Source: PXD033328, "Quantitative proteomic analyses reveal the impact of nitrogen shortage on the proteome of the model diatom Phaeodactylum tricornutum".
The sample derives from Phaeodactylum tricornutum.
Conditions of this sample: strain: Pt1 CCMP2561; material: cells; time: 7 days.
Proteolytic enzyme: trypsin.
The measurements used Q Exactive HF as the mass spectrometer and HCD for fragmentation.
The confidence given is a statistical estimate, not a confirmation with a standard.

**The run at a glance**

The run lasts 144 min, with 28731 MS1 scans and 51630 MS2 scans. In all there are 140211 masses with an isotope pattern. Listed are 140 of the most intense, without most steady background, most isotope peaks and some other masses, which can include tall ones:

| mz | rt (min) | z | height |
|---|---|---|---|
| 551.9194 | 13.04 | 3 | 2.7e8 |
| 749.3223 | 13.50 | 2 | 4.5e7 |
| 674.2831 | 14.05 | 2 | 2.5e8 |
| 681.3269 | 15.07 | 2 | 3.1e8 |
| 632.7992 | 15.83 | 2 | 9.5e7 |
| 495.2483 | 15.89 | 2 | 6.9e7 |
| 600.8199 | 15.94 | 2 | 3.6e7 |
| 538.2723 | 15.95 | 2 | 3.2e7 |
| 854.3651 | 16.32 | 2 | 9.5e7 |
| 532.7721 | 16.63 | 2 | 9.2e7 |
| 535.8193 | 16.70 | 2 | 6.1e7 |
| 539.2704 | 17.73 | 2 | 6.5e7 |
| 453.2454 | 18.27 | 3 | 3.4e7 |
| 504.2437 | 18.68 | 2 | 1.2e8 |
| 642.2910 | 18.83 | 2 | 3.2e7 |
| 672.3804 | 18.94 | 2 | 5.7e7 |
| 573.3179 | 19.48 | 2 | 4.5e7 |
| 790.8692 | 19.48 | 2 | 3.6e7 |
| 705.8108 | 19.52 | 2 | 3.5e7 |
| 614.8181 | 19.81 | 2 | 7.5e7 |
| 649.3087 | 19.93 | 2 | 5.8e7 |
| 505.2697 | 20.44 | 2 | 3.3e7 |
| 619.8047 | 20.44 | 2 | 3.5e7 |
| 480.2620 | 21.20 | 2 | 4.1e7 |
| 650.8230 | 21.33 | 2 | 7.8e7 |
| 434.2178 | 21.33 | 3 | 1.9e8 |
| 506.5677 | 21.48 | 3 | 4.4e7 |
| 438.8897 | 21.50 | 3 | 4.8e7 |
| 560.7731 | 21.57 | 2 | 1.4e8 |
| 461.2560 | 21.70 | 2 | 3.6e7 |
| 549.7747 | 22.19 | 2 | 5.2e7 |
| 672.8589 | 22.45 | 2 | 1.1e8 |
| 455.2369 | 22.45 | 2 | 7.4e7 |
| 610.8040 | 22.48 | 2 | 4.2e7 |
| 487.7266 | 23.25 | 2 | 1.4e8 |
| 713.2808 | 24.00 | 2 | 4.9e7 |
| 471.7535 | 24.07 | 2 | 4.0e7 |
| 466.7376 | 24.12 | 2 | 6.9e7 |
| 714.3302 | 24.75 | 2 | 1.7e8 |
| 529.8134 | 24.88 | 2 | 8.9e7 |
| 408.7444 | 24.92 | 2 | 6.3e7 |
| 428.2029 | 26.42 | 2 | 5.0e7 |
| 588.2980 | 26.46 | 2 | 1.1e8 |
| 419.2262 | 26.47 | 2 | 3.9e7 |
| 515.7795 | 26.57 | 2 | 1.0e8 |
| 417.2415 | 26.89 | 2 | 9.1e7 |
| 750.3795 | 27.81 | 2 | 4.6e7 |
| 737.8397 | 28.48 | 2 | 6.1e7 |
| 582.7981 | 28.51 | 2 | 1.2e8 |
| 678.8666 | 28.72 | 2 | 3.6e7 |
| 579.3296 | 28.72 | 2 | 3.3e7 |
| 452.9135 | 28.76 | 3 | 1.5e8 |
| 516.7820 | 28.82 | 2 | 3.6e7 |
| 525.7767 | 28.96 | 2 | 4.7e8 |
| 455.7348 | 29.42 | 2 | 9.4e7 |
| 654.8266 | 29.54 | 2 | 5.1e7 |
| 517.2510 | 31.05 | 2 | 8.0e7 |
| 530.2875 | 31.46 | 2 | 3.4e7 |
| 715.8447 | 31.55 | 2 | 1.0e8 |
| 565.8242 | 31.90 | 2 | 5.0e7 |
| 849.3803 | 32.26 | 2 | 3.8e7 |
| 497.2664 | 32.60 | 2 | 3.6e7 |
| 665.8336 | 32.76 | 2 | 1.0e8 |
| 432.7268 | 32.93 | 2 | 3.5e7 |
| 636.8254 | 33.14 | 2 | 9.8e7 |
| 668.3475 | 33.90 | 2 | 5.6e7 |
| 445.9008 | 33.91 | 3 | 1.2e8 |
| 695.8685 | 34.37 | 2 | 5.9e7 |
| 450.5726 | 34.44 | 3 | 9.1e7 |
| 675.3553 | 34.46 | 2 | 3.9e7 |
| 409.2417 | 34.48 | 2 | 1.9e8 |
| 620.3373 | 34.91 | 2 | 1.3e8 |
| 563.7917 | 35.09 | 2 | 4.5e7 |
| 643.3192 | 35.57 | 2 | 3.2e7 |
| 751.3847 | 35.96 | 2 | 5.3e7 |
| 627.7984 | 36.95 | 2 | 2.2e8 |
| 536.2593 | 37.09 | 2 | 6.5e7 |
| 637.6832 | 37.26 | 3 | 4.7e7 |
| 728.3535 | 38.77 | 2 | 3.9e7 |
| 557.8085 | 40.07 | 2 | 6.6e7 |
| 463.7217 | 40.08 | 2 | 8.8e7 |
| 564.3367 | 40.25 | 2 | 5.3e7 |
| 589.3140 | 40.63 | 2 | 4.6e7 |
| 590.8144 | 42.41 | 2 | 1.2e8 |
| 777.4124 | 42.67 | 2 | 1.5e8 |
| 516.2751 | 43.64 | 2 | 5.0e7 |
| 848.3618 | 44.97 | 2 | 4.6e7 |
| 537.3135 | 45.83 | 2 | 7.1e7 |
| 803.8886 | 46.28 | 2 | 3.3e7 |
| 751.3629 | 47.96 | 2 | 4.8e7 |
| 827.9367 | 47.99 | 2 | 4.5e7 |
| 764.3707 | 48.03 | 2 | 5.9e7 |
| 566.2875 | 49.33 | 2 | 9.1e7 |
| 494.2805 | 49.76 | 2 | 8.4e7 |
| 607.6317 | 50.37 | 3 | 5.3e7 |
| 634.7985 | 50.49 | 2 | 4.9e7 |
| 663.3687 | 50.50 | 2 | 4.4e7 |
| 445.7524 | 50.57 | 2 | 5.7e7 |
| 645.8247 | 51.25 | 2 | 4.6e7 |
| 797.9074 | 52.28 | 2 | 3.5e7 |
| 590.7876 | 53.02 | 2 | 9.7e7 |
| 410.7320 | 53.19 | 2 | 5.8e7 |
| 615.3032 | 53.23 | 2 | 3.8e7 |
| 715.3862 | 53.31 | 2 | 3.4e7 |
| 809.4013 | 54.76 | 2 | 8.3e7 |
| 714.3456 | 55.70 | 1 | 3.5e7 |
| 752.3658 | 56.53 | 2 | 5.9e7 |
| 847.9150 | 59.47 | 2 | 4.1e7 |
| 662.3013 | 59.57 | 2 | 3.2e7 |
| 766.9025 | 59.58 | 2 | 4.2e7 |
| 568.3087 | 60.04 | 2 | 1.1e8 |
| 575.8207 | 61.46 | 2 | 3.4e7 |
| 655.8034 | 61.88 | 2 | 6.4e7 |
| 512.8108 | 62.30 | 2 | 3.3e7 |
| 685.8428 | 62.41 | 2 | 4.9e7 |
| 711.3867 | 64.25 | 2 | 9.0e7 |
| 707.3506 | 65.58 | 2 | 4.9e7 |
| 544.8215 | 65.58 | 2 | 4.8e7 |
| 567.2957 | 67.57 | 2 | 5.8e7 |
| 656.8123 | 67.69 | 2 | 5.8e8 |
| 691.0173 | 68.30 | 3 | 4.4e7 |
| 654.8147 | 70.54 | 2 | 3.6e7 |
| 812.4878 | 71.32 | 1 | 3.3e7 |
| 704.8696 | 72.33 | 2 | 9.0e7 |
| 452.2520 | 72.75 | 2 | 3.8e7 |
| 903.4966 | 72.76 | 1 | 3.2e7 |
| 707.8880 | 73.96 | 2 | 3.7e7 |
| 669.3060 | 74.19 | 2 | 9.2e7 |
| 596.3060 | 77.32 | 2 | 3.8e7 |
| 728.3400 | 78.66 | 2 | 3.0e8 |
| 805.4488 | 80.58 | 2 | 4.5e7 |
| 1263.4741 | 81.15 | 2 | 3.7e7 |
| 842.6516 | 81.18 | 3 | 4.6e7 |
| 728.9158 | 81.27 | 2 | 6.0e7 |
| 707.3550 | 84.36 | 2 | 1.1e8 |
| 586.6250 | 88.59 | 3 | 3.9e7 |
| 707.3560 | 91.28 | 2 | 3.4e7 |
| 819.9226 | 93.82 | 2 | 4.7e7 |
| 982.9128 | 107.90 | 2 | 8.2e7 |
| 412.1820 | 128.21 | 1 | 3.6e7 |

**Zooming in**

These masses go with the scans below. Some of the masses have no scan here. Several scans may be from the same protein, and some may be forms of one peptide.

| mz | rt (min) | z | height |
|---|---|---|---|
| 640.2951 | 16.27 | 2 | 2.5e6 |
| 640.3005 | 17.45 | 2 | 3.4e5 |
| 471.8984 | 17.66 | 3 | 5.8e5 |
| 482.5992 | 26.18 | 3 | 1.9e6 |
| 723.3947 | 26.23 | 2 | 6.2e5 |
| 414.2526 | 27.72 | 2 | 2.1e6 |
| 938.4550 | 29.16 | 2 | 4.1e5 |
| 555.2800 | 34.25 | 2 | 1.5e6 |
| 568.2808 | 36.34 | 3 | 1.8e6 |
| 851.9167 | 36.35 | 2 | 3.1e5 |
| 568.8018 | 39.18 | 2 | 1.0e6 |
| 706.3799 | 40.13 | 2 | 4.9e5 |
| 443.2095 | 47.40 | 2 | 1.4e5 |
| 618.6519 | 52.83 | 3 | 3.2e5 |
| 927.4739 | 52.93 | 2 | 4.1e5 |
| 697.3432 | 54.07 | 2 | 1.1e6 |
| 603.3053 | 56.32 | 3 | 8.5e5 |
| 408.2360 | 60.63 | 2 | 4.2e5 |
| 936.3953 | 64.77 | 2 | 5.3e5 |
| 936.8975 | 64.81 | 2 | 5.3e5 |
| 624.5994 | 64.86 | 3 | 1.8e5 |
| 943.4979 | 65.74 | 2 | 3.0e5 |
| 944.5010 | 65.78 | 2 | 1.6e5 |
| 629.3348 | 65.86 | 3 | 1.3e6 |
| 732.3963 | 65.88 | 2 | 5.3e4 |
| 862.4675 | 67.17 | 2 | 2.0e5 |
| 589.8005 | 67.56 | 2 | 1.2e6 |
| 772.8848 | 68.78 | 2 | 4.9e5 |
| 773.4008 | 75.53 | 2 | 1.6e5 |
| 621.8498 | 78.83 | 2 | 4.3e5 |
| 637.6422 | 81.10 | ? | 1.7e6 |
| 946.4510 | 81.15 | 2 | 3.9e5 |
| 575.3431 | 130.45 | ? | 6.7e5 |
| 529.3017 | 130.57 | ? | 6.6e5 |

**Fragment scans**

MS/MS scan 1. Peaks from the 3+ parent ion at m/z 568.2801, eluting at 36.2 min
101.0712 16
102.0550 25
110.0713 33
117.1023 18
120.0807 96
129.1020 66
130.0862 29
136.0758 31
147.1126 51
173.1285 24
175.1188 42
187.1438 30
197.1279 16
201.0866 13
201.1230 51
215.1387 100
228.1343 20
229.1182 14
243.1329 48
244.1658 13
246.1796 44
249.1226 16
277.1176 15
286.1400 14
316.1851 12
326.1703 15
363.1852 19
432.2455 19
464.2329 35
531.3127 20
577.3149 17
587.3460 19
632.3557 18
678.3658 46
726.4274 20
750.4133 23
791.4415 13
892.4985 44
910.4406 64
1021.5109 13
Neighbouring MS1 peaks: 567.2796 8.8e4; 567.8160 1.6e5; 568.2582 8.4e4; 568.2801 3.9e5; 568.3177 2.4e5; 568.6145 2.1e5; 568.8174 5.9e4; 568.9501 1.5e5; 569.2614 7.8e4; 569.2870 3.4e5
Assignment: FEIHAEESQTVADVK (0.90)
Protein: RAD23 (hRad23, B7FSN5)
Fragment ions: 147.1126 is y1; 246.1796 is y2; 432.2455 is y4; 531.3127 is y5; 632.3557 is y6; 277.1176 is b2; 129.1020 is y1-H2O; 130.0862 is y1-NH3; 249.1226 is a2; 286.1400 is internal VAD; 101.0712 is Q immonium; 102.0550 is E immonium; 110.0713 is H immonium; 120.0807 is F immonium
Likely also present: LETLTITSEK/2 at m/z 567.82, with 243.1329 is b2; 363.1852 is y3; 464.2329 is y4; 577.3149 is y5; 678.3658 is y6; 892.4985 is y8

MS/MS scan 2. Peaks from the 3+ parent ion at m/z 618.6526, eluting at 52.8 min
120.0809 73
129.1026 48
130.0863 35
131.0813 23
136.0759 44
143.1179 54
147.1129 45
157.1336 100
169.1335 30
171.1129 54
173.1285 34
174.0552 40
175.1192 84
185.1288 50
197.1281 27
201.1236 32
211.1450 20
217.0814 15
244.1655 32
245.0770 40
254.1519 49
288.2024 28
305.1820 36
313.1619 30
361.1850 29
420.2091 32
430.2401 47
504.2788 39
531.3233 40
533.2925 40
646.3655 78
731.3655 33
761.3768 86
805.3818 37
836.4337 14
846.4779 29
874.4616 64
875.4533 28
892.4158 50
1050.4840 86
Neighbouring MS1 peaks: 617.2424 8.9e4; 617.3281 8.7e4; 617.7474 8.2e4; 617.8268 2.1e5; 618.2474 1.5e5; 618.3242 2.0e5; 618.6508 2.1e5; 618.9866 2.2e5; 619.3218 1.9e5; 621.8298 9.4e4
Assignment: M(+15.99)PPPPPSESATVLIDGTK picked at isotope +1 (0.90)
Protein: Uncharacterized protein (PHATRDRAFT_48404, B7G707)
Fragment ions: 147.1129 is y1; 305.1820 is y3; 420.2091 is y4; 533.2925 is y5; 129.1026 is y1-H2O; 130.0863 is y1-NH3

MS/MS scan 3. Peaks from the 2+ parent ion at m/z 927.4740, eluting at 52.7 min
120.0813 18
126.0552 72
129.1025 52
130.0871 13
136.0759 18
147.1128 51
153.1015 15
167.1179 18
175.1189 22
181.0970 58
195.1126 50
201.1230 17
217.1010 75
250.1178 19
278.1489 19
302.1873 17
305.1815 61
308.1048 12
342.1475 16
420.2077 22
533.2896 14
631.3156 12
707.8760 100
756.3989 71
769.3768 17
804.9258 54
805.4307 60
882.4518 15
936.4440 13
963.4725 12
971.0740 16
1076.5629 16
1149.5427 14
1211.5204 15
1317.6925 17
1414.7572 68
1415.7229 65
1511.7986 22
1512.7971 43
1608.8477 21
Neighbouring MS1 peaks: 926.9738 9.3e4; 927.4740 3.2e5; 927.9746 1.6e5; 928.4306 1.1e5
Assignment: M(+15.99)PPPPPSESATVLIDGTK picked at isotope +1 (0.90)
Protein: Uncharacterized protein (PHATRDRAFT_48404, B7G707)
Fragment ions: 147.1128 is y1; 305.1815 is y3; 420.2077 is y4; 533.2896 is y5; 1317.6925 is y13; 1414.7572 is y14; 707.8760 is y14++; 1511.7986 is y15; 756.3989 is y15++; 1608.8477 is y16; 804.9258 is y16++; 342.1475 is b3; 129.1025 is y1-H2O; 130.0871 is y1-NH3; 181.0970 is b2-CH4SO; 278.1489 is b3-CH4SO; 1415.7229 is b14-H2O; 217.1010 is a2; 167.1179 is internal PP-CO; 195.1126 is internal PP; 201.1230 is internal TV; 805.4307 is y16++ isotope; 1512.7971 is y15 isotope

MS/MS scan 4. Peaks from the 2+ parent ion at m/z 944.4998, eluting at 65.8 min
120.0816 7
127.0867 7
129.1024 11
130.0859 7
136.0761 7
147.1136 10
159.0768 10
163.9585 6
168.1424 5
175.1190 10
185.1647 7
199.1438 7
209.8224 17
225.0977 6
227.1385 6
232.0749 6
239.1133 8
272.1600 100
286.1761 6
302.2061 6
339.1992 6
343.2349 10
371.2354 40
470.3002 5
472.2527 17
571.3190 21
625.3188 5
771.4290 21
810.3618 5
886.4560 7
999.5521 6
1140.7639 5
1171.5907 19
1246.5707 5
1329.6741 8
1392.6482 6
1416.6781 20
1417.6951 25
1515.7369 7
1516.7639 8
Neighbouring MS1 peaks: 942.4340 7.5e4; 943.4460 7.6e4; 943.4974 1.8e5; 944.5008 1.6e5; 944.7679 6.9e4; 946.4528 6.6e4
Assignment: SAIVVSSAGDLDSIVTHSK picked at isotope +2 (0.99)
Protein: Uncharacterized protein (PHATRDRAFT_48404, B7G707)
Fragment ions: 147.1136 is y1; 472.2527 is y4; 571.3190 is y5; 771.4290 is y7; 886.4560 is y8; 999.5521 is y9; 1171.5907 is y11; 1329.6741 is y13; 1416.6781 is y14; 1515.7369 is y15; 159.0768 is b2; 272.1600 is b3; 371.2354 is b4; 470.3002 is b5; 129.1024 is y1-H2O; 130.0859 is y1-NH3; 343.2349 is a4; 199.1438 is internal VV; 225.0977 is internal HS; 239.1133 is internal TH; 286.1761 is internal VVS

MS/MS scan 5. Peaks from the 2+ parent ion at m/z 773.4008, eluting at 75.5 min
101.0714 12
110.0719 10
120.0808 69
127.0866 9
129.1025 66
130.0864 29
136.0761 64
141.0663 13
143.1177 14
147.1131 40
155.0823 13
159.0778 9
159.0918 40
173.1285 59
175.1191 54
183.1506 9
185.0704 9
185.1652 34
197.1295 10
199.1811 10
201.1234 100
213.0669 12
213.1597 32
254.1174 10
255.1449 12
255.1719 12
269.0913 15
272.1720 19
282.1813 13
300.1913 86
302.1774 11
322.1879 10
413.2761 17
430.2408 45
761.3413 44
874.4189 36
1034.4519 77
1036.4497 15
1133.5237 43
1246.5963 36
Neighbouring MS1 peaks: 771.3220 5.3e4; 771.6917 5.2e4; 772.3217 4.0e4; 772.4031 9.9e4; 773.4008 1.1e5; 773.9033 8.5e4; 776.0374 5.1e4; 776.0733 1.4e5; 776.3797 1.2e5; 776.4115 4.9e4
Assignment: SLVLVC(+57.02)LSEDASPR (0.99)
Protein: Mitochondrial glycoprotein (PTTT1_LOCUS15281, A0A8J9S440)
Fragment ions: 175.1191 is y1; 272.1720 is y2; 430.2408 is y4; 761.3413 is y7; 874.4189 is y8; 1034.4519 is y9; 1133.5237 is y10; 1246.5963 is y11; 201.1234 is b2; 300.1913 is b3; 413.2761 is b4; 255.1449 is y2-NH3; 282.1813 is b3-H2O; 173.1285 is a2; 141.0663 is internal AS-H2O; 159.0778 is internal AS; 185.1652 is internal LV-CO; 213.1597 is internal LV

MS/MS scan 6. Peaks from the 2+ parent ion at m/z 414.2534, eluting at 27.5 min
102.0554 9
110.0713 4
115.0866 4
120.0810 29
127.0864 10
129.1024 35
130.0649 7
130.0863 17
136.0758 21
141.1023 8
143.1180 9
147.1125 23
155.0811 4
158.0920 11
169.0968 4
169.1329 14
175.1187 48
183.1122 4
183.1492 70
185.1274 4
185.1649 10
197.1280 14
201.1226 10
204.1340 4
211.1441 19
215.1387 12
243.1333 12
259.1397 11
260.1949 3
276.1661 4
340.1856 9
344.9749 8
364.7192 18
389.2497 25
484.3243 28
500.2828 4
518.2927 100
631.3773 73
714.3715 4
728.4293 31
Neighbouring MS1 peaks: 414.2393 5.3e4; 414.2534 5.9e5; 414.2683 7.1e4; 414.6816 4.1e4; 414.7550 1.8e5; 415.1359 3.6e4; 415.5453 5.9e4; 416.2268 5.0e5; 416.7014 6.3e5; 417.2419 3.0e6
Assignment: VPIEITR (0.99)
Protein: Uncharacterized protein (PHATRDRAFT_48404, B7G707)
Fragment ions: 175.1187 is y1; 276.1661 is y2; 389.2497 is y3; 518.2927 is y4; 631.3773 is y5; 728.4293 is y6; 364.7192 is y6++; 197.1280 is b2; 158.0920 is y1-NH3; 259.1397 is y2-NH3; 500.2828 is y4-H2O; 169.1329 is a2; 183.1492 is internal PI-CO; 211.1441 is internal PI; 215.1387 is internal IT; 243.1333 is internal IE; 340.1856 is internal PIE; 102.0554 is E immonium

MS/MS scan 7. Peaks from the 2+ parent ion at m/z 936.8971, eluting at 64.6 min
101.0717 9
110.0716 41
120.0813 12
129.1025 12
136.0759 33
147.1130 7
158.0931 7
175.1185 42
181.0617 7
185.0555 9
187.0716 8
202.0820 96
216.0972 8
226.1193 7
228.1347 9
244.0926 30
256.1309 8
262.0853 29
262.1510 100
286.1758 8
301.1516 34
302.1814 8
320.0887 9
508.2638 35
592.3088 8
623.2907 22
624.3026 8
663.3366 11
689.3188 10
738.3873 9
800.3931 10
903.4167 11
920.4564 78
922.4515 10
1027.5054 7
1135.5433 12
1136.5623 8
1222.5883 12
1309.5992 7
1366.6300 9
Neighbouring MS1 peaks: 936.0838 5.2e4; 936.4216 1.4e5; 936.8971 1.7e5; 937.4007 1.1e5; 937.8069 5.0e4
Assignment: DAGM(+15.99)DGSSSQPTVDFWR picked at isotope +1 (0.99)
Protein: Uncharacterized protein (PHATRDRAFT_48404, B7G707)
Fragment ions: 175.1185 is y1; 508.2638 is y3; 623.2907 is y4; 920.4564 is y7; 1135.5433 is y9; 1222.5883 is y10; 1309.5992 is y11; 1366.6300 is y12; 187.0716 is b2; 244.0926 is b3; 158.0931 is y1-NH3; 903.4167 is y7-NH3; 216.0972 is a3; 320.0887 is internal GM(+15.99)D; 101.0717 is Q immonium; 120.0813 is F immonium

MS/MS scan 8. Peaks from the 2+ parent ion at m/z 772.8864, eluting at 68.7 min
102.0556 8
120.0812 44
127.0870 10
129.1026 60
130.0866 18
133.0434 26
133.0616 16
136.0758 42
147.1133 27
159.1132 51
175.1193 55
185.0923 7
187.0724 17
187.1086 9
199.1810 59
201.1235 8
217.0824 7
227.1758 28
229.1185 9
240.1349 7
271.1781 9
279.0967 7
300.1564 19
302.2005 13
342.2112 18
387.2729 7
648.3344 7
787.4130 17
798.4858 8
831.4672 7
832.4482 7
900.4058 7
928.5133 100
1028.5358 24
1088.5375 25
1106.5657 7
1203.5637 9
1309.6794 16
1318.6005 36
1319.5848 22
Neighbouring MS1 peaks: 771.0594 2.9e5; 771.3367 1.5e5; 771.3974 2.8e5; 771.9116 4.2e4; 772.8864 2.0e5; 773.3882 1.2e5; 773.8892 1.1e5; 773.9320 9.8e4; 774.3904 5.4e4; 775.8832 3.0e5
Assignment: ILDDC(+57.02)PSVEELVR (0.99)
Protein: Uncharacterized protein (PTTT1_LOCUS2354, A0A8J9S1R6)
Fragment ions: 175.1193 is y1; 387.2729 is y3; 831.4672 is y7; 928.5133 is y8; 1088.5375 is y9; 1203.5637 is y10; 1318.6005 is y11; 227.1758 is b2; 900.4058 is b8; 199.1810 is a2; 102.0556 is E immonium; 133.0434 is C(cam) immonium

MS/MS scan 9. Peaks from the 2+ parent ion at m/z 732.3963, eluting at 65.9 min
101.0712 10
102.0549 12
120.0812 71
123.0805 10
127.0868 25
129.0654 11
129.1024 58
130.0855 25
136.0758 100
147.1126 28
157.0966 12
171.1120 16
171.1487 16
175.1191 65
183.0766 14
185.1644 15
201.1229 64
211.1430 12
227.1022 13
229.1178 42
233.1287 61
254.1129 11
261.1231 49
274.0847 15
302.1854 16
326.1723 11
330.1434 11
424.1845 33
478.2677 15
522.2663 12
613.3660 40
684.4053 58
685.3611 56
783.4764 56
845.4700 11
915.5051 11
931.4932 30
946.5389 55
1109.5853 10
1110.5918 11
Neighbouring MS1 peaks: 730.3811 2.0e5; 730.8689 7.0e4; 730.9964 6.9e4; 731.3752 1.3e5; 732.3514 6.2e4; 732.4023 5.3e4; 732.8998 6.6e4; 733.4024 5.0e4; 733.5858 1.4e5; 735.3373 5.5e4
Assignment: VGTPYYVAPEVLR (0.99)
Protein: Uncharacterized protein (PHATRDRAFT_25067, B7FR38)
Fragment ions: 175.1191 is y1; 613.3660 is y5; 684.4053 is y6; 783.4764 is y7; 946.5389 is y8; 1109.5853 is y9; 157.0966 is b2; 129.1024 is a2; 326.1723 is internal PEV; 424.1845 is internal PYY; 102.0549 is E immonium; 136.0758 is Y immonium; 1110.5918 is y9 isotope

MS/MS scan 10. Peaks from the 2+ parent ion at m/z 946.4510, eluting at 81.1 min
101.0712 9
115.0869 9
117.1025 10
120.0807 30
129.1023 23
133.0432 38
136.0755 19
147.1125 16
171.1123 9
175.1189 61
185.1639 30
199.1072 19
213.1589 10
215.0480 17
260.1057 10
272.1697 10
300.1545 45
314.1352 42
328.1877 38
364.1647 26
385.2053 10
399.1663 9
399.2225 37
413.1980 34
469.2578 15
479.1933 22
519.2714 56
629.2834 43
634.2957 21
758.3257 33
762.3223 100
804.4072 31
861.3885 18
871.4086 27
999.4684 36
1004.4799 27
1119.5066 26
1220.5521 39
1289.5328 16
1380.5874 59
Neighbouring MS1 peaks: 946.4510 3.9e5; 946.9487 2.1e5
Assignment: VLDALC(+57.02)TDAEAVDAC(+57.02)LR (0.99)
Protein: L-serine ammonia-lyase (PTTT1_LOCUS17573, A0A8J9SK00)
Fragment ions: 175.1189 is y1; 519.2714 is y4; 634.2957 is y5; 804.4072 is y7; 1004.4799 is y9; 1119.5066 is y10; 1220.5521 is y11; 1380.5874 is y12; 213.1589 is b2; 328.1877 is b3; 399.2225 is b4; 185.1639 is a2; 300.1545 is internal LDA; 133.0432 is C(cam) immonium
Likely also present: AC(+57.02)PTDVLEM(+15.99)VPWDGC(+57.02)K/2 at m/z 947.41, with 147.1125 is y1; 364.1647 is y3; 479.1933 is y4; 762.3223 is y6; 861.3885 is y7

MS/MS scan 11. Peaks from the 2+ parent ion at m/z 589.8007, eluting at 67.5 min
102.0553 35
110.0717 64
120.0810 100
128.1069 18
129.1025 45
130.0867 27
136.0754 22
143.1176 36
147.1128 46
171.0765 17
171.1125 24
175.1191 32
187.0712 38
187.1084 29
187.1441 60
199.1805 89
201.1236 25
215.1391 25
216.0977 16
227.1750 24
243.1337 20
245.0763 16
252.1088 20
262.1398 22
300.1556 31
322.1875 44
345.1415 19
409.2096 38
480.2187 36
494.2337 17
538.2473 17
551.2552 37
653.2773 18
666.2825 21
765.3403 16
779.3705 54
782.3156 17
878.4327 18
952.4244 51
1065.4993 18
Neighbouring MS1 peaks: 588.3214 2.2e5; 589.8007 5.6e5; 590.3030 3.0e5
Assignment: ILGIEDEFDK (0.99)
Protein: Uncharacterized protein (PHATRDRAFT_48404, B7G707)
Fragment ions: 147.1128 is y1; 262.1398 is y2; 409.2096 is y3; 538.2473 is y4; 653.2773 is y5; 782.3156 is y6; 952.4244 is y8; 1065.4993 is y9; 227.1750 is b2; 129.1025 is y1-H2O; 130.0867 is y1-NH3; 199.1805 is a2; 300.1556 is internal GIE; 102.0553 is E immonium; 120.0810 is F immonium

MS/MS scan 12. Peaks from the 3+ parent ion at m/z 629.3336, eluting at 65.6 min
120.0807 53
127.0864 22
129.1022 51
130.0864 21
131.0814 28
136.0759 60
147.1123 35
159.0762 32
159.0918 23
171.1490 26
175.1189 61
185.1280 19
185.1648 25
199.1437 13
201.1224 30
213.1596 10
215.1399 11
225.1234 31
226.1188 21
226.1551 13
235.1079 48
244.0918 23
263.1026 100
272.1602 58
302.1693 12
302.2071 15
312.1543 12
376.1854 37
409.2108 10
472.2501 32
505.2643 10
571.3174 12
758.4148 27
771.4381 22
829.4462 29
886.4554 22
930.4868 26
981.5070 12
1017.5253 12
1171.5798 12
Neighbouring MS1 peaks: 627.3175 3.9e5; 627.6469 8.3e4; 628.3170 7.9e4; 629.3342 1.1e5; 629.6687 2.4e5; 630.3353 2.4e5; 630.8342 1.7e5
Assignment: SAIVVSSAGDLDSIVTHSK (0.90)
Protein: Uncharacterized protein (PHATRDRAFT_48404, B7G707)
Fragment ions: 147.1123 is y1; 472.2501 is y4; 571.3174 is y5; 771.4381 is y7; 886.4554 is y8; 1171.5798 is y11; 159.0762 is b2; 272.1602 is b3; 129.1022 is y1-H2O; 130.0864 is y1-NH3; 131.0814 is a2; 244.0918 is internal AGD

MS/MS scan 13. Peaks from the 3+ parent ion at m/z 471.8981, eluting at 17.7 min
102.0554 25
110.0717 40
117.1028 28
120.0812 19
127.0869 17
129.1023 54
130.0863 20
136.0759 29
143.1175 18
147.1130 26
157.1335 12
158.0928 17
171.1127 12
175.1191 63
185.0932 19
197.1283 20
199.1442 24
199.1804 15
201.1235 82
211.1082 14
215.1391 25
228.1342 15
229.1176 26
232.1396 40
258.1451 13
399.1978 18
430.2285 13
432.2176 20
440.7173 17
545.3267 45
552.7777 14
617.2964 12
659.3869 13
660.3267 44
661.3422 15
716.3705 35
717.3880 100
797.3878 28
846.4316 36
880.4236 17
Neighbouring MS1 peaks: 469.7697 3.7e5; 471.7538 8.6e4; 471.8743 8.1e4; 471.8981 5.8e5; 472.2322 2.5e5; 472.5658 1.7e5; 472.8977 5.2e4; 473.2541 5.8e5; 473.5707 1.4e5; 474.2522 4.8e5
Assignment: VQEIM(+15.99)HDLAEGR (0.99)
Protein: Trypsin-like serine protease (PTTT1_LOCUS1021, A0A8J9SCY2)
Fragment ions: 175.1191 is y1; 232.1396 is y2; 432.2176 is y4; 660.3267 is y6; 797.3878 is y7; 399.1978 is y7++; 228.1342 is b2; 617.2964 is b5; 158.0928 is y1-NH3; 880.4236 is y8-CH4SO; 211.1082 is b2-NH3; 102.0554 is E immonium; 110.0717 is H immonium

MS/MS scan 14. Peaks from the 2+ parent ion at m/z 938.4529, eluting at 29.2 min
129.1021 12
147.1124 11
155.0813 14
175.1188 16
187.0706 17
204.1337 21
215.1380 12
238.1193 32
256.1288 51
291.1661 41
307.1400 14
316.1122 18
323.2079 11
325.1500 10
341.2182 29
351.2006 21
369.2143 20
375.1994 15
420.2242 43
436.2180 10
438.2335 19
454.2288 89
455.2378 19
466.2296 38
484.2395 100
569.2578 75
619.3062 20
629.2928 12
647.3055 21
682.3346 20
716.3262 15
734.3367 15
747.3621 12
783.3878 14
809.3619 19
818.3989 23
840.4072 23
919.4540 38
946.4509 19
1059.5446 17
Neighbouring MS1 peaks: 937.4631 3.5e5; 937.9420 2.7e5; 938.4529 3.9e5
Assignment: TTQNENQLQASVADEAR picked at isotope +1 (0.80)
Protein: L-serine ammonia-lyase (PTTT1_LOCUS17573, A0A8J9SK00), if the peptide is right
Fragment ions: 175.1188 is y1; 375.1994 is y3; 747.3621 is y7; 818.3989 is y8; 946.4509 is y9; 1059.5446 is y10

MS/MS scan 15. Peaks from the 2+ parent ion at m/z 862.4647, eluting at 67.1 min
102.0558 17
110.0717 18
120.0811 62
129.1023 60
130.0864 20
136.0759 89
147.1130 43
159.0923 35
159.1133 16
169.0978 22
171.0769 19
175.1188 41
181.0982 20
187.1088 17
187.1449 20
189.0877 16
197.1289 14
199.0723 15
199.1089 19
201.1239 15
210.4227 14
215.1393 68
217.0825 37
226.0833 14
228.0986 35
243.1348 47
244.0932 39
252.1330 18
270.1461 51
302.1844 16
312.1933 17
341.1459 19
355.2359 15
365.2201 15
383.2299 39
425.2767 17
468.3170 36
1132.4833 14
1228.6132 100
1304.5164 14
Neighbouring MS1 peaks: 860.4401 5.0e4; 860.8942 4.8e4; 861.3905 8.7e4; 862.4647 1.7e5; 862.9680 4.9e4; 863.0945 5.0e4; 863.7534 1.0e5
Assignment: APTLLPGVLQENESQK (0.85)
Protein: Transmembrane protein (PTTT1_LOCUS18944, A0A8J9SUI1)
Fragment ions: 147.1130 is y1; 1228.6132 is y11; 169.0978 is b2; 270.1461 is b3; 383.2299 is b4; 129.1023 is y1-H2O; 130.0864 is y1-NH3; 252.1330 is b3-H2O; 365.2201 is b4-H2O; 355.2359 is a4; 312.1933 is internal PTL; 425.2767 is internal PTLL; 102.0558 is E immonium

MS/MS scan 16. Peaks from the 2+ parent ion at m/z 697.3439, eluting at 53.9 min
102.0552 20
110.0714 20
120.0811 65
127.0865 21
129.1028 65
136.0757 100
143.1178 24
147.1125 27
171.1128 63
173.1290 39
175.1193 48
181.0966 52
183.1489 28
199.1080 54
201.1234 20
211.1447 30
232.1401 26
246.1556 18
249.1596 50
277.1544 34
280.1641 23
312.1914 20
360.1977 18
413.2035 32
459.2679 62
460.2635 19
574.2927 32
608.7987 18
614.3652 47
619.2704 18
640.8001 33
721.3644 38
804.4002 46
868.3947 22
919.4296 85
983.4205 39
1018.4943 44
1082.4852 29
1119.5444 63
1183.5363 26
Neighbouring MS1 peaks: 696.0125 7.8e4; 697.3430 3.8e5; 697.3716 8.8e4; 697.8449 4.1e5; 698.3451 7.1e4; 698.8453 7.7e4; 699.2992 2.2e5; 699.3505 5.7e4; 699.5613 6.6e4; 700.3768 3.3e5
Assignment: IPTVDM(+15.99)FDVQGR (0.99)
Protein: EF-hand domain-containing protein (PTTT1_LOCUS53768, A0A8J9X9B1)
Fragment ions: 175.1193 is y1; 232.1401 is y2; 360.1977 is y3; 459.2679 is y4; 574.2927 is y5; 721.3644 is y6; 868.3947 is y7; 983.4205 is y8; 1082.4852 is y9; 1183.5363 is y10; 640.8001 is y11++; 211.1447 is b2; 312.1914 is b3; 804.4002 is y7-CH4SO; 919.4296 is y8-CH4SO; 1018.4943 is y9-CH4SO; 1119.5444 is y10-CH4SO; 608.7987 is y11-CH4SO++; 183.1489 is a2; 413.2035 is internal PTVD; 120.0811 is F immonium

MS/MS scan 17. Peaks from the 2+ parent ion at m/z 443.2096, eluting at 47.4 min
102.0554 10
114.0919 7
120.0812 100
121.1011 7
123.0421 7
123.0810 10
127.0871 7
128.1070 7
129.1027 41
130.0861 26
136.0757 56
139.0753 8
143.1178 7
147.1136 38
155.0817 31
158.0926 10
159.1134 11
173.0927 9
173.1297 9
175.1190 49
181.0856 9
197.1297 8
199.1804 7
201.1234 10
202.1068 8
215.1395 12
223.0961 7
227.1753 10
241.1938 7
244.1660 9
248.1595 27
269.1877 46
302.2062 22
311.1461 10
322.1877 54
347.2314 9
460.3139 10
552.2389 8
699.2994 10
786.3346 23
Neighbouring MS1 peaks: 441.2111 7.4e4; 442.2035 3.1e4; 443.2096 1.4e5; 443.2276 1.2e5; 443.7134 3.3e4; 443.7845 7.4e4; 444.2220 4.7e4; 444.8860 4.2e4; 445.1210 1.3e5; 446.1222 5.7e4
Assignment: VSFDDFR (0.99)
Protein: Uncharacterized protein (PHATRDRAFT_25067, B7FR38)
Fragment ions: 175.1190 is y1; 322.1877 is y2; 552.2389 is y4; 699.2994 is y5; 786.3346 is y6; 158.0926 is y1-NH3; 159.1134 is a2; 120.0812 is F immonium

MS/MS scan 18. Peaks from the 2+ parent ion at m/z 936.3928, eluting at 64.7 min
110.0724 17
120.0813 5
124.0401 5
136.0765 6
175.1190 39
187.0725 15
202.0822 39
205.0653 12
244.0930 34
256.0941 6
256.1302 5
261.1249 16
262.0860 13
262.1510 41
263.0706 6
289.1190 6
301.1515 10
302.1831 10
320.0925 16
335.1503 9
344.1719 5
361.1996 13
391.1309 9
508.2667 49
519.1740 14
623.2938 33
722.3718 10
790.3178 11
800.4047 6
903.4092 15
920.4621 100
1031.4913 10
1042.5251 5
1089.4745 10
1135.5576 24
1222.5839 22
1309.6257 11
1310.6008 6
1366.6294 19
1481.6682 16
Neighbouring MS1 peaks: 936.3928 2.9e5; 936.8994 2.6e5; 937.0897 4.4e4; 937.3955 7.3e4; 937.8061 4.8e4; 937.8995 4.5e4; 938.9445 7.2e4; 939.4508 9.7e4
Assignment: DAGM(+15.99)DGSSSQPTVDFWR (0.99)
Protein: Uncharacterized protein (PHATRDRAFT_48404, B7G707)
Fragment ions: 175.1190 is y1; 361.1996 is y2; 508.2667 is y3; 623.2938 is y4; 722.3718 is y5; 920.4621 is y7; 1135.5576 is y9; 1222.5839 is y10; 1309.6257 is y11; 1366.6294 is y12; 1481.6682 is y13; 187.0725 is b2; 244.0930 is b3; 391.1309 is b4; 344.1719 is y2-NH3; 1031.4913 is y8-NH3; 205.0653 is internal GM(+15.99); 263.0706 is internal M(+15.99)D; 320.0925 is internal GM(+15.99)D; 120.0813 is F immonium

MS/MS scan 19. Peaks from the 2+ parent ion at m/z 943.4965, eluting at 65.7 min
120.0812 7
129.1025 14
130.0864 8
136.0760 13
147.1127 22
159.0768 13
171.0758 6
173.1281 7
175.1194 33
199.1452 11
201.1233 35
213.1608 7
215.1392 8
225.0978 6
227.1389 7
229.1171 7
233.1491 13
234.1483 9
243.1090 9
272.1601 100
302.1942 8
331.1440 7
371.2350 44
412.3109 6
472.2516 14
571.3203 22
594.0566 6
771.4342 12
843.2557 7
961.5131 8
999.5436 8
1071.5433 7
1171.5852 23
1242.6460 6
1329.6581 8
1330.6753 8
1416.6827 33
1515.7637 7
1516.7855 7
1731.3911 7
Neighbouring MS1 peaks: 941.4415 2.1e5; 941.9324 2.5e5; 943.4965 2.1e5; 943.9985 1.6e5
Same neutral mass as scan 12, in a different charge state and at about the same time. Shared peaks include scan 12's b2, b3, y1, y4, y5, y7 and y11.
Assignment: SAIVVSSAGDLDSIVTHSK (0.99)
Protein: Uncharacterized protein (PHATRDRAFT_48404, B7G707)
Fragment ions: 147.1127 is y1; 234.1483 is y2; 472.2516 is y4; 571.3203 is y5; 771.4342 is y7; 999.5436 is y9; 1171.5852 is y11; 1242.6460 is y12; 1329.6581 is y13; 1416.6827 is y14; 159.0768 is b2; 272.1601 is b3; 371.2350 is b4; 1515.7637 is b16; 129.1025 is y1-H2O; 130.0864 is y1-NH3; 173.1281 is internal SI-CO; 199.1452 is internal VV; 201.1233 is internal SI; 213.1608 is internal IV; 225.0978 is internal HS; 229.1171 is internal DL

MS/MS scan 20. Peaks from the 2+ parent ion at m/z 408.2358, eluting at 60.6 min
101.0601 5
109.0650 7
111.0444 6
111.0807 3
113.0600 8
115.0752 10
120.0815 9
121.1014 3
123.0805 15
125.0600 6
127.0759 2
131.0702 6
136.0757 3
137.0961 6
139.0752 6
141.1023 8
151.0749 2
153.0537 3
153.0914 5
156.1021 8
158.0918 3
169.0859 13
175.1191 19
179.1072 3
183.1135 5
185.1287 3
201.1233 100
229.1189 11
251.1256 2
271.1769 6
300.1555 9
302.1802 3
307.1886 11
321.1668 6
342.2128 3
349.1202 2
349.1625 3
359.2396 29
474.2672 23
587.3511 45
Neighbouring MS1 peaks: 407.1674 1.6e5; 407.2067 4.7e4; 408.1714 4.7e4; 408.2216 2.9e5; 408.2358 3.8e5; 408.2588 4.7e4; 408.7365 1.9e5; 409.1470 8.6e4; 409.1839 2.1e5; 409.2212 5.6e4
Assignment: DILDAIR (0.95)
Protein: Uncharacterized protein (PHATRDRAFT_25067, B7FR38)
Fragment ions: 175.1191 is y1; 359.2396 is y3; 474.2672 is y4; 587.3511 is y5; 229.1189 is b2; 158.0918 is y1-NH3; 271.1769 is y2-NH3; 342.2128 is y3-NH3; 201.1233 is a2; 185.1287 is internal AI; 300.1555 is internal LDA

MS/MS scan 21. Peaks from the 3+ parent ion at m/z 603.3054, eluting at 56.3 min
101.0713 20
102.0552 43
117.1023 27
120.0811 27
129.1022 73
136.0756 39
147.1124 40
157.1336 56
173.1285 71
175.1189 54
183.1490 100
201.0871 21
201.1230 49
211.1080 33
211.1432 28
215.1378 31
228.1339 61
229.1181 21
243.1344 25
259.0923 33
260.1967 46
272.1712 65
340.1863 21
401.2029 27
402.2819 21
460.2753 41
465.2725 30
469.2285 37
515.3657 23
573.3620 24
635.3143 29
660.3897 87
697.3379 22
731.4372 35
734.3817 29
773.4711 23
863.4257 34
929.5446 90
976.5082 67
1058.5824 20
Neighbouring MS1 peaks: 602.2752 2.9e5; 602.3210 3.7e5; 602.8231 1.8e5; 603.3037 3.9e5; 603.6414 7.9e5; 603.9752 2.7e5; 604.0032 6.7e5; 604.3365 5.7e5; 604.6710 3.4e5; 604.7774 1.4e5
Assignment: KFDTNQDGEISLAELK (0.90)
Protein: EF-hand domain-containing protein (PTTT1_LOCUS53768, A0A8J9X9B1)
Fragment ions: 147.1124 is y1; 260.1967 is y2; 460.2753 is y4; 573.3620 is y5; 660.3897 is y6; 773.4711 is y7; 129.1022 is y1-H2O; 101.0713 is Q immonium; 102.0552 is E immonium; 120.0811 is F immonium
Likely also present: AIPIEEVEPTSEIVKR/3 at m/z 604.00, with 175.1189 is y1; 402.2819 is y3; 515.3657 is y4; 731.4372 is y6; 929.5446 is y8; 1058.5824 is y9

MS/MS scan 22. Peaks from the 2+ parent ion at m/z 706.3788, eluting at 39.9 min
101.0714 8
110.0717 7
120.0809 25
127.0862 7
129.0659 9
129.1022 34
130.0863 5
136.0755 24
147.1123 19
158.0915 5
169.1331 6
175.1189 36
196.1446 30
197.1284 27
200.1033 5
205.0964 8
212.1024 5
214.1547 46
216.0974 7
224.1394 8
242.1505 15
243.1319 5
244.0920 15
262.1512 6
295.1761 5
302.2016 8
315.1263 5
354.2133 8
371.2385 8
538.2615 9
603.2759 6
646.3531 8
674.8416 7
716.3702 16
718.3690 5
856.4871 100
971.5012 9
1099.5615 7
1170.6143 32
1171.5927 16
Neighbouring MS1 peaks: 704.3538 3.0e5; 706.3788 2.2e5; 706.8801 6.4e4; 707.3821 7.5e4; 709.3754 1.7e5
Assignment: QIAQDPLSSTPVR (0.99)
Protein: Transmembrane protein (PTTT1_LOCUS18944, A0A8J9SUI1)
Fragment ions: 175.1189 is y1; 371.2385 is y3; 646.3531 is y6; 856.4871 is y8; 971.5012 is y9; 1099.5615 is y10; 1170.6143 is y11; 242.1505 is b2; 158.0915 is y1-NH3; 354.2133 is y3-NH3; 224.1394 is b2-H2O; 295.1761 is b3-H2O; 538.2615 is b5-H2O; 101.0714 is a1; 214.1547 is a2; 169.1331 is internal PV-CO; 197.1284 is internal PV; 200.1033 is internal AQ; 216.0974 is internal QD-CO; 244.0920 is internal QD

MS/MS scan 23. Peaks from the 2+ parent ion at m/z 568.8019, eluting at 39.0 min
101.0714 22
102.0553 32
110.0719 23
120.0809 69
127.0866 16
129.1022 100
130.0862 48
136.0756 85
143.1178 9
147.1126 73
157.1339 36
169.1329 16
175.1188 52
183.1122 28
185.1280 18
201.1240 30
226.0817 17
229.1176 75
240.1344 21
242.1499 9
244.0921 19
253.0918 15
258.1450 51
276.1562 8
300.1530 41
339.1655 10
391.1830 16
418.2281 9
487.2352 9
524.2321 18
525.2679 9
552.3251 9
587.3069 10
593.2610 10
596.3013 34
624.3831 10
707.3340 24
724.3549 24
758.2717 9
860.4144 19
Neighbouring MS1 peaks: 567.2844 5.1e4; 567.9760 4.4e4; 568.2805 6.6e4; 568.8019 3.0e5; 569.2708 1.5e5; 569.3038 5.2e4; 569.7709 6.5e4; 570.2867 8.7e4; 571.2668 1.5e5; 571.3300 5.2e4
Assignment: LDALQASGSFK (0.99)
Protein: L-serine ammonia-lyase (PTTT1_LOCUS17573, A0A8J9SK00)
Fragment ions: 147.1126 is y1; 525.2679 is y5; 596.3013 is y6; 724.3549 is y7; 229.1176 is b2; 300.1530 is b3; 129.1022 is y1-H2O; 130.0862 is y1-NH3; 707.3340 is y7-NH3; 201.1240 is a2; 101.0714 is Q immonium; 120.0809 is F immonium

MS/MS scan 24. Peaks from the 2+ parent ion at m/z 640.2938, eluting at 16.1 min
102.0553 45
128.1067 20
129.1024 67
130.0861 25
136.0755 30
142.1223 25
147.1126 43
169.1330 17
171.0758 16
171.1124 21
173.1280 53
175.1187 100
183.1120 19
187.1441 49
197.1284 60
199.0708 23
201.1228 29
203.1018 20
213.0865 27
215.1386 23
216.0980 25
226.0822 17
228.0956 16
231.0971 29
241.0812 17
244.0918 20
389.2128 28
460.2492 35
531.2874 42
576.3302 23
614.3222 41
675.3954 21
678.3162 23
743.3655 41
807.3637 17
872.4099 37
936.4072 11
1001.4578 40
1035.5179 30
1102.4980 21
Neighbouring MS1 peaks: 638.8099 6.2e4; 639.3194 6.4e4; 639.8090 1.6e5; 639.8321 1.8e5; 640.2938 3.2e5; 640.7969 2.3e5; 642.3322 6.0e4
Assignment: LTEEEM(+15.99)AAVDR (0.99)
Protein: RAD23 (hRad23, B7FSN5)
Fragment ions: 175.1187 is y1; 389.2128 is y3; 460.2492 is y4; 531.2874 is y5; 678.3162 is y6; 807.3637 is y7; 936.4072 is y8; 215.1386 is b2; 614.3222 is y6-CH4SO; 743.3655 is y7-CH4SO; 872.4099 is y8-CH4SO; 1102.4980 is y10-CH4SO; 197.1284 is b2-H2O; 187.1441 is a2; 102.0553 is E immonium

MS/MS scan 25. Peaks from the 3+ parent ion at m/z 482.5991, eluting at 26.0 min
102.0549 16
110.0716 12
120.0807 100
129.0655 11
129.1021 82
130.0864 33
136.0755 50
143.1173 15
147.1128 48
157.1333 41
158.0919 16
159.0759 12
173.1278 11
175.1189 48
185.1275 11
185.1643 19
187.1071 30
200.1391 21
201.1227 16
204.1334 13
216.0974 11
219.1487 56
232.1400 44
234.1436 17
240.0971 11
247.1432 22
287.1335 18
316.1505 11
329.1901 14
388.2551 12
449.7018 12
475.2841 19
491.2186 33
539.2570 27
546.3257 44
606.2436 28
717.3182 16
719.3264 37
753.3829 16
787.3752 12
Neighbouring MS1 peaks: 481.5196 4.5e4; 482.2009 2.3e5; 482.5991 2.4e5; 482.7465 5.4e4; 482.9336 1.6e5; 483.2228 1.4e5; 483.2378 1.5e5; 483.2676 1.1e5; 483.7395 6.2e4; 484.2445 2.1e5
Assignment: VLKDEDSIASAGIK (0.90)
Protein: RAD23 (hRad23, B7FSN5)
Fragment ions: 147.1128 is y1; 388.2551 is y4; 475.2841 is y5; 546.3257 is y6; 787.3752 is b7; 129.1021 is y1-H2O; 130.0864 is y1-NH3; 185.1643 is a2; 102.0549 is E immonium

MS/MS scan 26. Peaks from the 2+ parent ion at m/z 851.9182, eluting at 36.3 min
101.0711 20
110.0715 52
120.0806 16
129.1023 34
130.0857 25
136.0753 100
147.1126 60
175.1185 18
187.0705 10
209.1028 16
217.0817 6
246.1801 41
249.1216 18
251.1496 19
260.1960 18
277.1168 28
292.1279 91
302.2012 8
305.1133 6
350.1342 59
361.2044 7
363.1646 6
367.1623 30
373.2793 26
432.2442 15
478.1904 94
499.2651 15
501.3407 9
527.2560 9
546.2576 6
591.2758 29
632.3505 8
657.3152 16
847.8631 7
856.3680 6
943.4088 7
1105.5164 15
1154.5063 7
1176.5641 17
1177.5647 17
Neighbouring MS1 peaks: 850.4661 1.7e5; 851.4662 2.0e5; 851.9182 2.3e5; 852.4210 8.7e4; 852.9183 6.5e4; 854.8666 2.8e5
Same neutral mass as scan 1, in a different charge state and at about the same time. Shared peaks include that scan's b2, y1, y2, y4 and y6.
Assignment: FEIHAEESQTVADVK (0.99)
Protein: RAD23 (hRad23, B7FSN5)
Fragment ions: 147.1126 is y1; 246.1801 is y2; 361.2044 is y3; 432.2442 is y4; 632.3505 is y6; 1105.5164 is y10; 1176.5641 is y11; 657.3152 is y12++; 277.1168 is b2; 527.2560 is b4; 856.3680 is b7; 943.4088 is b8; 129.1023 is y1-H2O; 130.0857 is y1-NH3; 1154.5063 is b10-H2O; 249.1216 is a2; 499.2651 is a4; 101.0711 is Q immonium; 110.0715 is H immonium; 120.0806 is F immonium; 1177.5647 is y11 isotope

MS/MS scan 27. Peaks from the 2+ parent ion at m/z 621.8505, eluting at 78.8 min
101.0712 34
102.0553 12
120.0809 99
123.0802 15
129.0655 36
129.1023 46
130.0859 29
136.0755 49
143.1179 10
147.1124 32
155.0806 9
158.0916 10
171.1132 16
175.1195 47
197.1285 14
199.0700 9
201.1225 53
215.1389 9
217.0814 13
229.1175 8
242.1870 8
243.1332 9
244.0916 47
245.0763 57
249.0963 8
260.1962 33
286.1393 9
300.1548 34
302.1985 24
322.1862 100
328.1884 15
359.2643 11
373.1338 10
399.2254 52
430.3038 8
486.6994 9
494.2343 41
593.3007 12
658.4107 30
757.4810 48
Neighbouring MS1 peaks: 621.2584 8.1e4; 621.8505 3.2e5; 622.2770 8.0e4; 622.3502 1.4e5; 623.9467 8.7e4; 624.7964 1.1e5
Assignment: GADEIVDIAVLK (0.99)
Protein: Trypsin-like serine protease (PTTT1_LOCUS1021, A0A8J9SCY2)
Fragment ions: 147.1124 is y1; 260.1962 is y2; 359.2643 is y3; 430.3038 is y4; 658.4107 is y6; 757.4810 is y7; 129.0655 is b2; 244.0916 is b3; 373.1338 is b4; 129.1023 is y1-H2O; 130.0859 is y1-NH3; 242.1870 is y2-H2O; 101.0712 is a2; 300.1548 is internal DIA; 328.1884 is internal IVD; 399.2254 is internal VDIA; 102.0553 is E immonium

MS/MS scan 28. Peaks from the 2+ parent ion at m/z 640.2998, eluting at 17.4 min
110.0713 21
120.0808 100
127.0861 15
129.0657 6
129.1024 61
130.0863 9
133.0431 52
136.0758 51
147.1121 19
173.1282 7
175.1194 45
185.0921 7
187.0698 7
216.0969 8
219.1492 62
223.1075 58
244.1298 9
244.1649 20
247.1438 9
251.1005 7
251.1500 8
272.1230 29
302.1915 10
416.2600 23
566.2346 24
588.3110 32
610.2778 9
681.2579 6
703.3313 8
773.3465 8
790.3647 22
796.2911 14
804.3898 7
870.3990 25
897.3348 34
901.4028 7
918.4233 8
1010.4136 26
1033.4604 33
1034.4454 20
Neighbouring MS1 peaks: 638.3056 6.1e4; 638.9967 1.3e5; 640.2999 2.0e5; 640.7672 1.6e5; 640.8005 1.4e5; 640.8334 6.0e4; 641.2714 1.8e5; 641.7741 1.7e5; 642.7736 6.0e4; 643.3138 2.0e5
Assignment: FVDQSDGDIQR (0.99)
Protein: SSD domain-containing protein (PHATR_46867, B5Y414)
Fragment ions: 175.1194 is y1; 416.2600 is y3; 588.3110 is y5; 703.3313 is y6; 790.3647 is y7; 918.4233 is y8; 1033.4604 is y9; 247.1438 is b2; 773.3465 is y7-NH3; 901.4028 is y8-NH3; 219.1492 is a2; 120.0808 is F immonium

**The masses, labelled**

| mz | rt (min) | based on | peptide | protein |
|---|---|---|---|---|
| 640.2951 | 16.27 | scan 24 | LTEEEM(+15.99)AAVDR | hRad23 |
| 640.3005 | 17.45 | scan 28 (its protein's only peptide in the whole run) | FVDQSDGDIQR | SSD domain-containing protein (B5Y414) (rests on one peptide) |
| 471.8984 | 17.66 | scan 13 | VQEIM(+15.99)HDLAEGR | Trypsin-like serine protease (A0A8J9SCY2) |
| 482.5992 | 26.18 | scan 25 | VLKDEDSIASAGIK | hRad23 |
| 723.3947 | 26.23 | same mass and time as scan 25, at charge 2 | VLKDEDSIASAGIK | hRad23 |
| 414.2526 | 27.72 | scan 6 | VPIEITR | Uncharacterized protein (B7G707) |
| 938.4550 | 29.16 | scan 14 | TTQNENQLQASVADEAR picked at isotope +1 (uncertain) | L-serine ammonia-lyase (A0A8J9SK00), if the peptide is right |
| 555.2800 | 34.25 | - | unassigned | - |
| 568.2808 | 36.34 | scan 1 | FEIHAEESQTVADVK | hRad23 |
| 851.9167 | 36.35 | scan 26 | FEIHAEESQTVADVK | hRad23 |
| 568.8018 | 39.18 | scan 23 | LDALQASGSFK | L-serine ammonia-lyase (A0A8J9SK00) |
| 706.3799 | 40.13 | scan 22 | QIAQDPLSSTPVR | Transmembrane protein (A0A8J9SUI1) |
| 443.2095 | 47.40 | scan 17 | VSFDDFR | Uncharacterized protein (B7FR38) |
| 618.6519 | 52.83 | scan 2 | M(+15.99)PPPPPSESATVLIDGTK picked at isotope +1 | Uncharacterized protein (B7G707) |
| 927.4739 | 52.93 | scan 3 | M(+15.99)PPPPPSESATVLIDGTK picked at isotope +1 | Uncharacterized protein (B7G707) |
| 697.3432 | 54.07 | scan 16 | IPTVDM(+15.99)FDVQGR | EF-hand domain-containing protein (A0A8J9X9B1) |
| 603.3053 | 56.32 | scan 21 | KFDTNQDGEISLAELK | EF-hand domain-containing protein (A0A8J9X9B1) |
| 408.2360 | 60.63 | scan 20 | DILDAIR | Uncharacterized protein (B7FR38) |
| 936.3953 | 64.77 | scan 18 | DAGM(+15.99)DGSSSQPTVDFWR | Uncharacterized protein (B7G707) |
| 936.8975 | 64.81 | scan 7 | DAGM(+15.99)DGSSSQPTVDFWR picked at isotope +1 | Uncharacterized protein (B7G707) |
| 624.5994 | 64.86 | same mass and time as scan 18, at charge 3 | DAGM(+15.99)DGSSSQPTVDFWR | Uncharacterized protein (B7G707) |
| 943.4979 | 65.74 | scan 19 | SAIVVSSAGDLDSIVTHSK | Uncharacterized protein (B7G707) |
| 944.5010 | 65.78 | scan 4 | SAIVVSSAGDLDSIVTHSK picked at isotope +2 | Uncharacterized protein (B7G707) |
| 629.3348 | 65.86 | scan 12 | SAIVVSSAGDLDSIVTHSK | Uncharacterized protein (B7G707) |
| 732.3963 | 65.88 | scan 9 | VGTPYYVAPEVLR | Uncharacterized protein (B7FR38) |
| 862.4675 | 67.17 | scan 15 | APTLLPGVLQENESQK | Transmembrane protein (A0A8J9SUI1) |
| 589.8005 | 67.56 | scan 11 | ILGIEDEFDK | Uncharacterized protein (B7G707) |
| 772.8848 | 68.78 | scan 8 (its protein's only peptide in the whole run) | ILDDC(+57.02)PSVEELVR | Uncharacterized protein (A0A8J9S1R6) (rests on one peptide) |
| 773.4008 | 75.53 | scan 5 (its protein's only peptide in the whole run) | SLVLVC(+57.02)LSEDASPR | Mitochondrial glycoprotein (A0A8J9S440) (rests on one peptide) |
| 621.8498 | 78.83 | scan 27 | GADEIVDIAVLK | Trypsin-like serine protease (A0A8J9SCY2) |
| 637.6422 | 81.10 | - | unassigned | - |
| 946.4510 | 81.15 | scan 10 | VLDALC(+57.02)TDAEAVDAC(+57.02)LR | L-serine ammonia-lyase (A0A8J9SK00) |
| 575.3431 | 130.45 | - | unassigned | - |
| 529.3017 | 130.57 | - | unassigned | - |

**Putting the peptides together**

- Scans 1, 24, 25 and 26: 3 peptides of RAD23 (hRad23, B7FSN5). These scans cover residues 13-27, 50-63 and 361-371 of its 434 residues.
- Scans 2, 3, 4, 6, 7, 11, 12, 18 and 19: 5 peptides of Uncharacterized protein (PHATRDRAFT_48404, B7G707). These scans cover residues 91-117, 305-311, 348-366 and 443-460 of its 520 residues.
- Scans 9, 17 and 20: 3 peptides of Uncharacterized protein (PHATRDRAFT_25067, B7FR38). These scans cover residues 216-222, 272-284 and 539-545 of its 566 residues.
- Scans 10 and 23: 2 peptides of L-serine ammonia-lyase (PTTT1_LOCUS17573, A0A8J9SK00). These scans cover residues 46-56 and 262-278 of its 340 residues. Scan 14 may belong here too.
- Scans 13 and 27: 2 peptides of Trypsin-like serine protease (PTTT1_LOCUS1021, A0A8J9SCY2). These scans cover residues 83-94 and 212-223 of its 270 residues.
- Scans 15 and 22: 2 peptides of Transmembrane protein (PTTT1_LOCUS18944, A0A8J9SUI1). These scans cover residues 24-36 and 131-146 of its 333 residues.
- Scans 16 and 21: 2 peptides of EF-hand domain-containing protein (PTTT1_LOCUS53768, A0A8J9X9B1). These scans cover residues 100-115 and 354-365 of its 390 residues.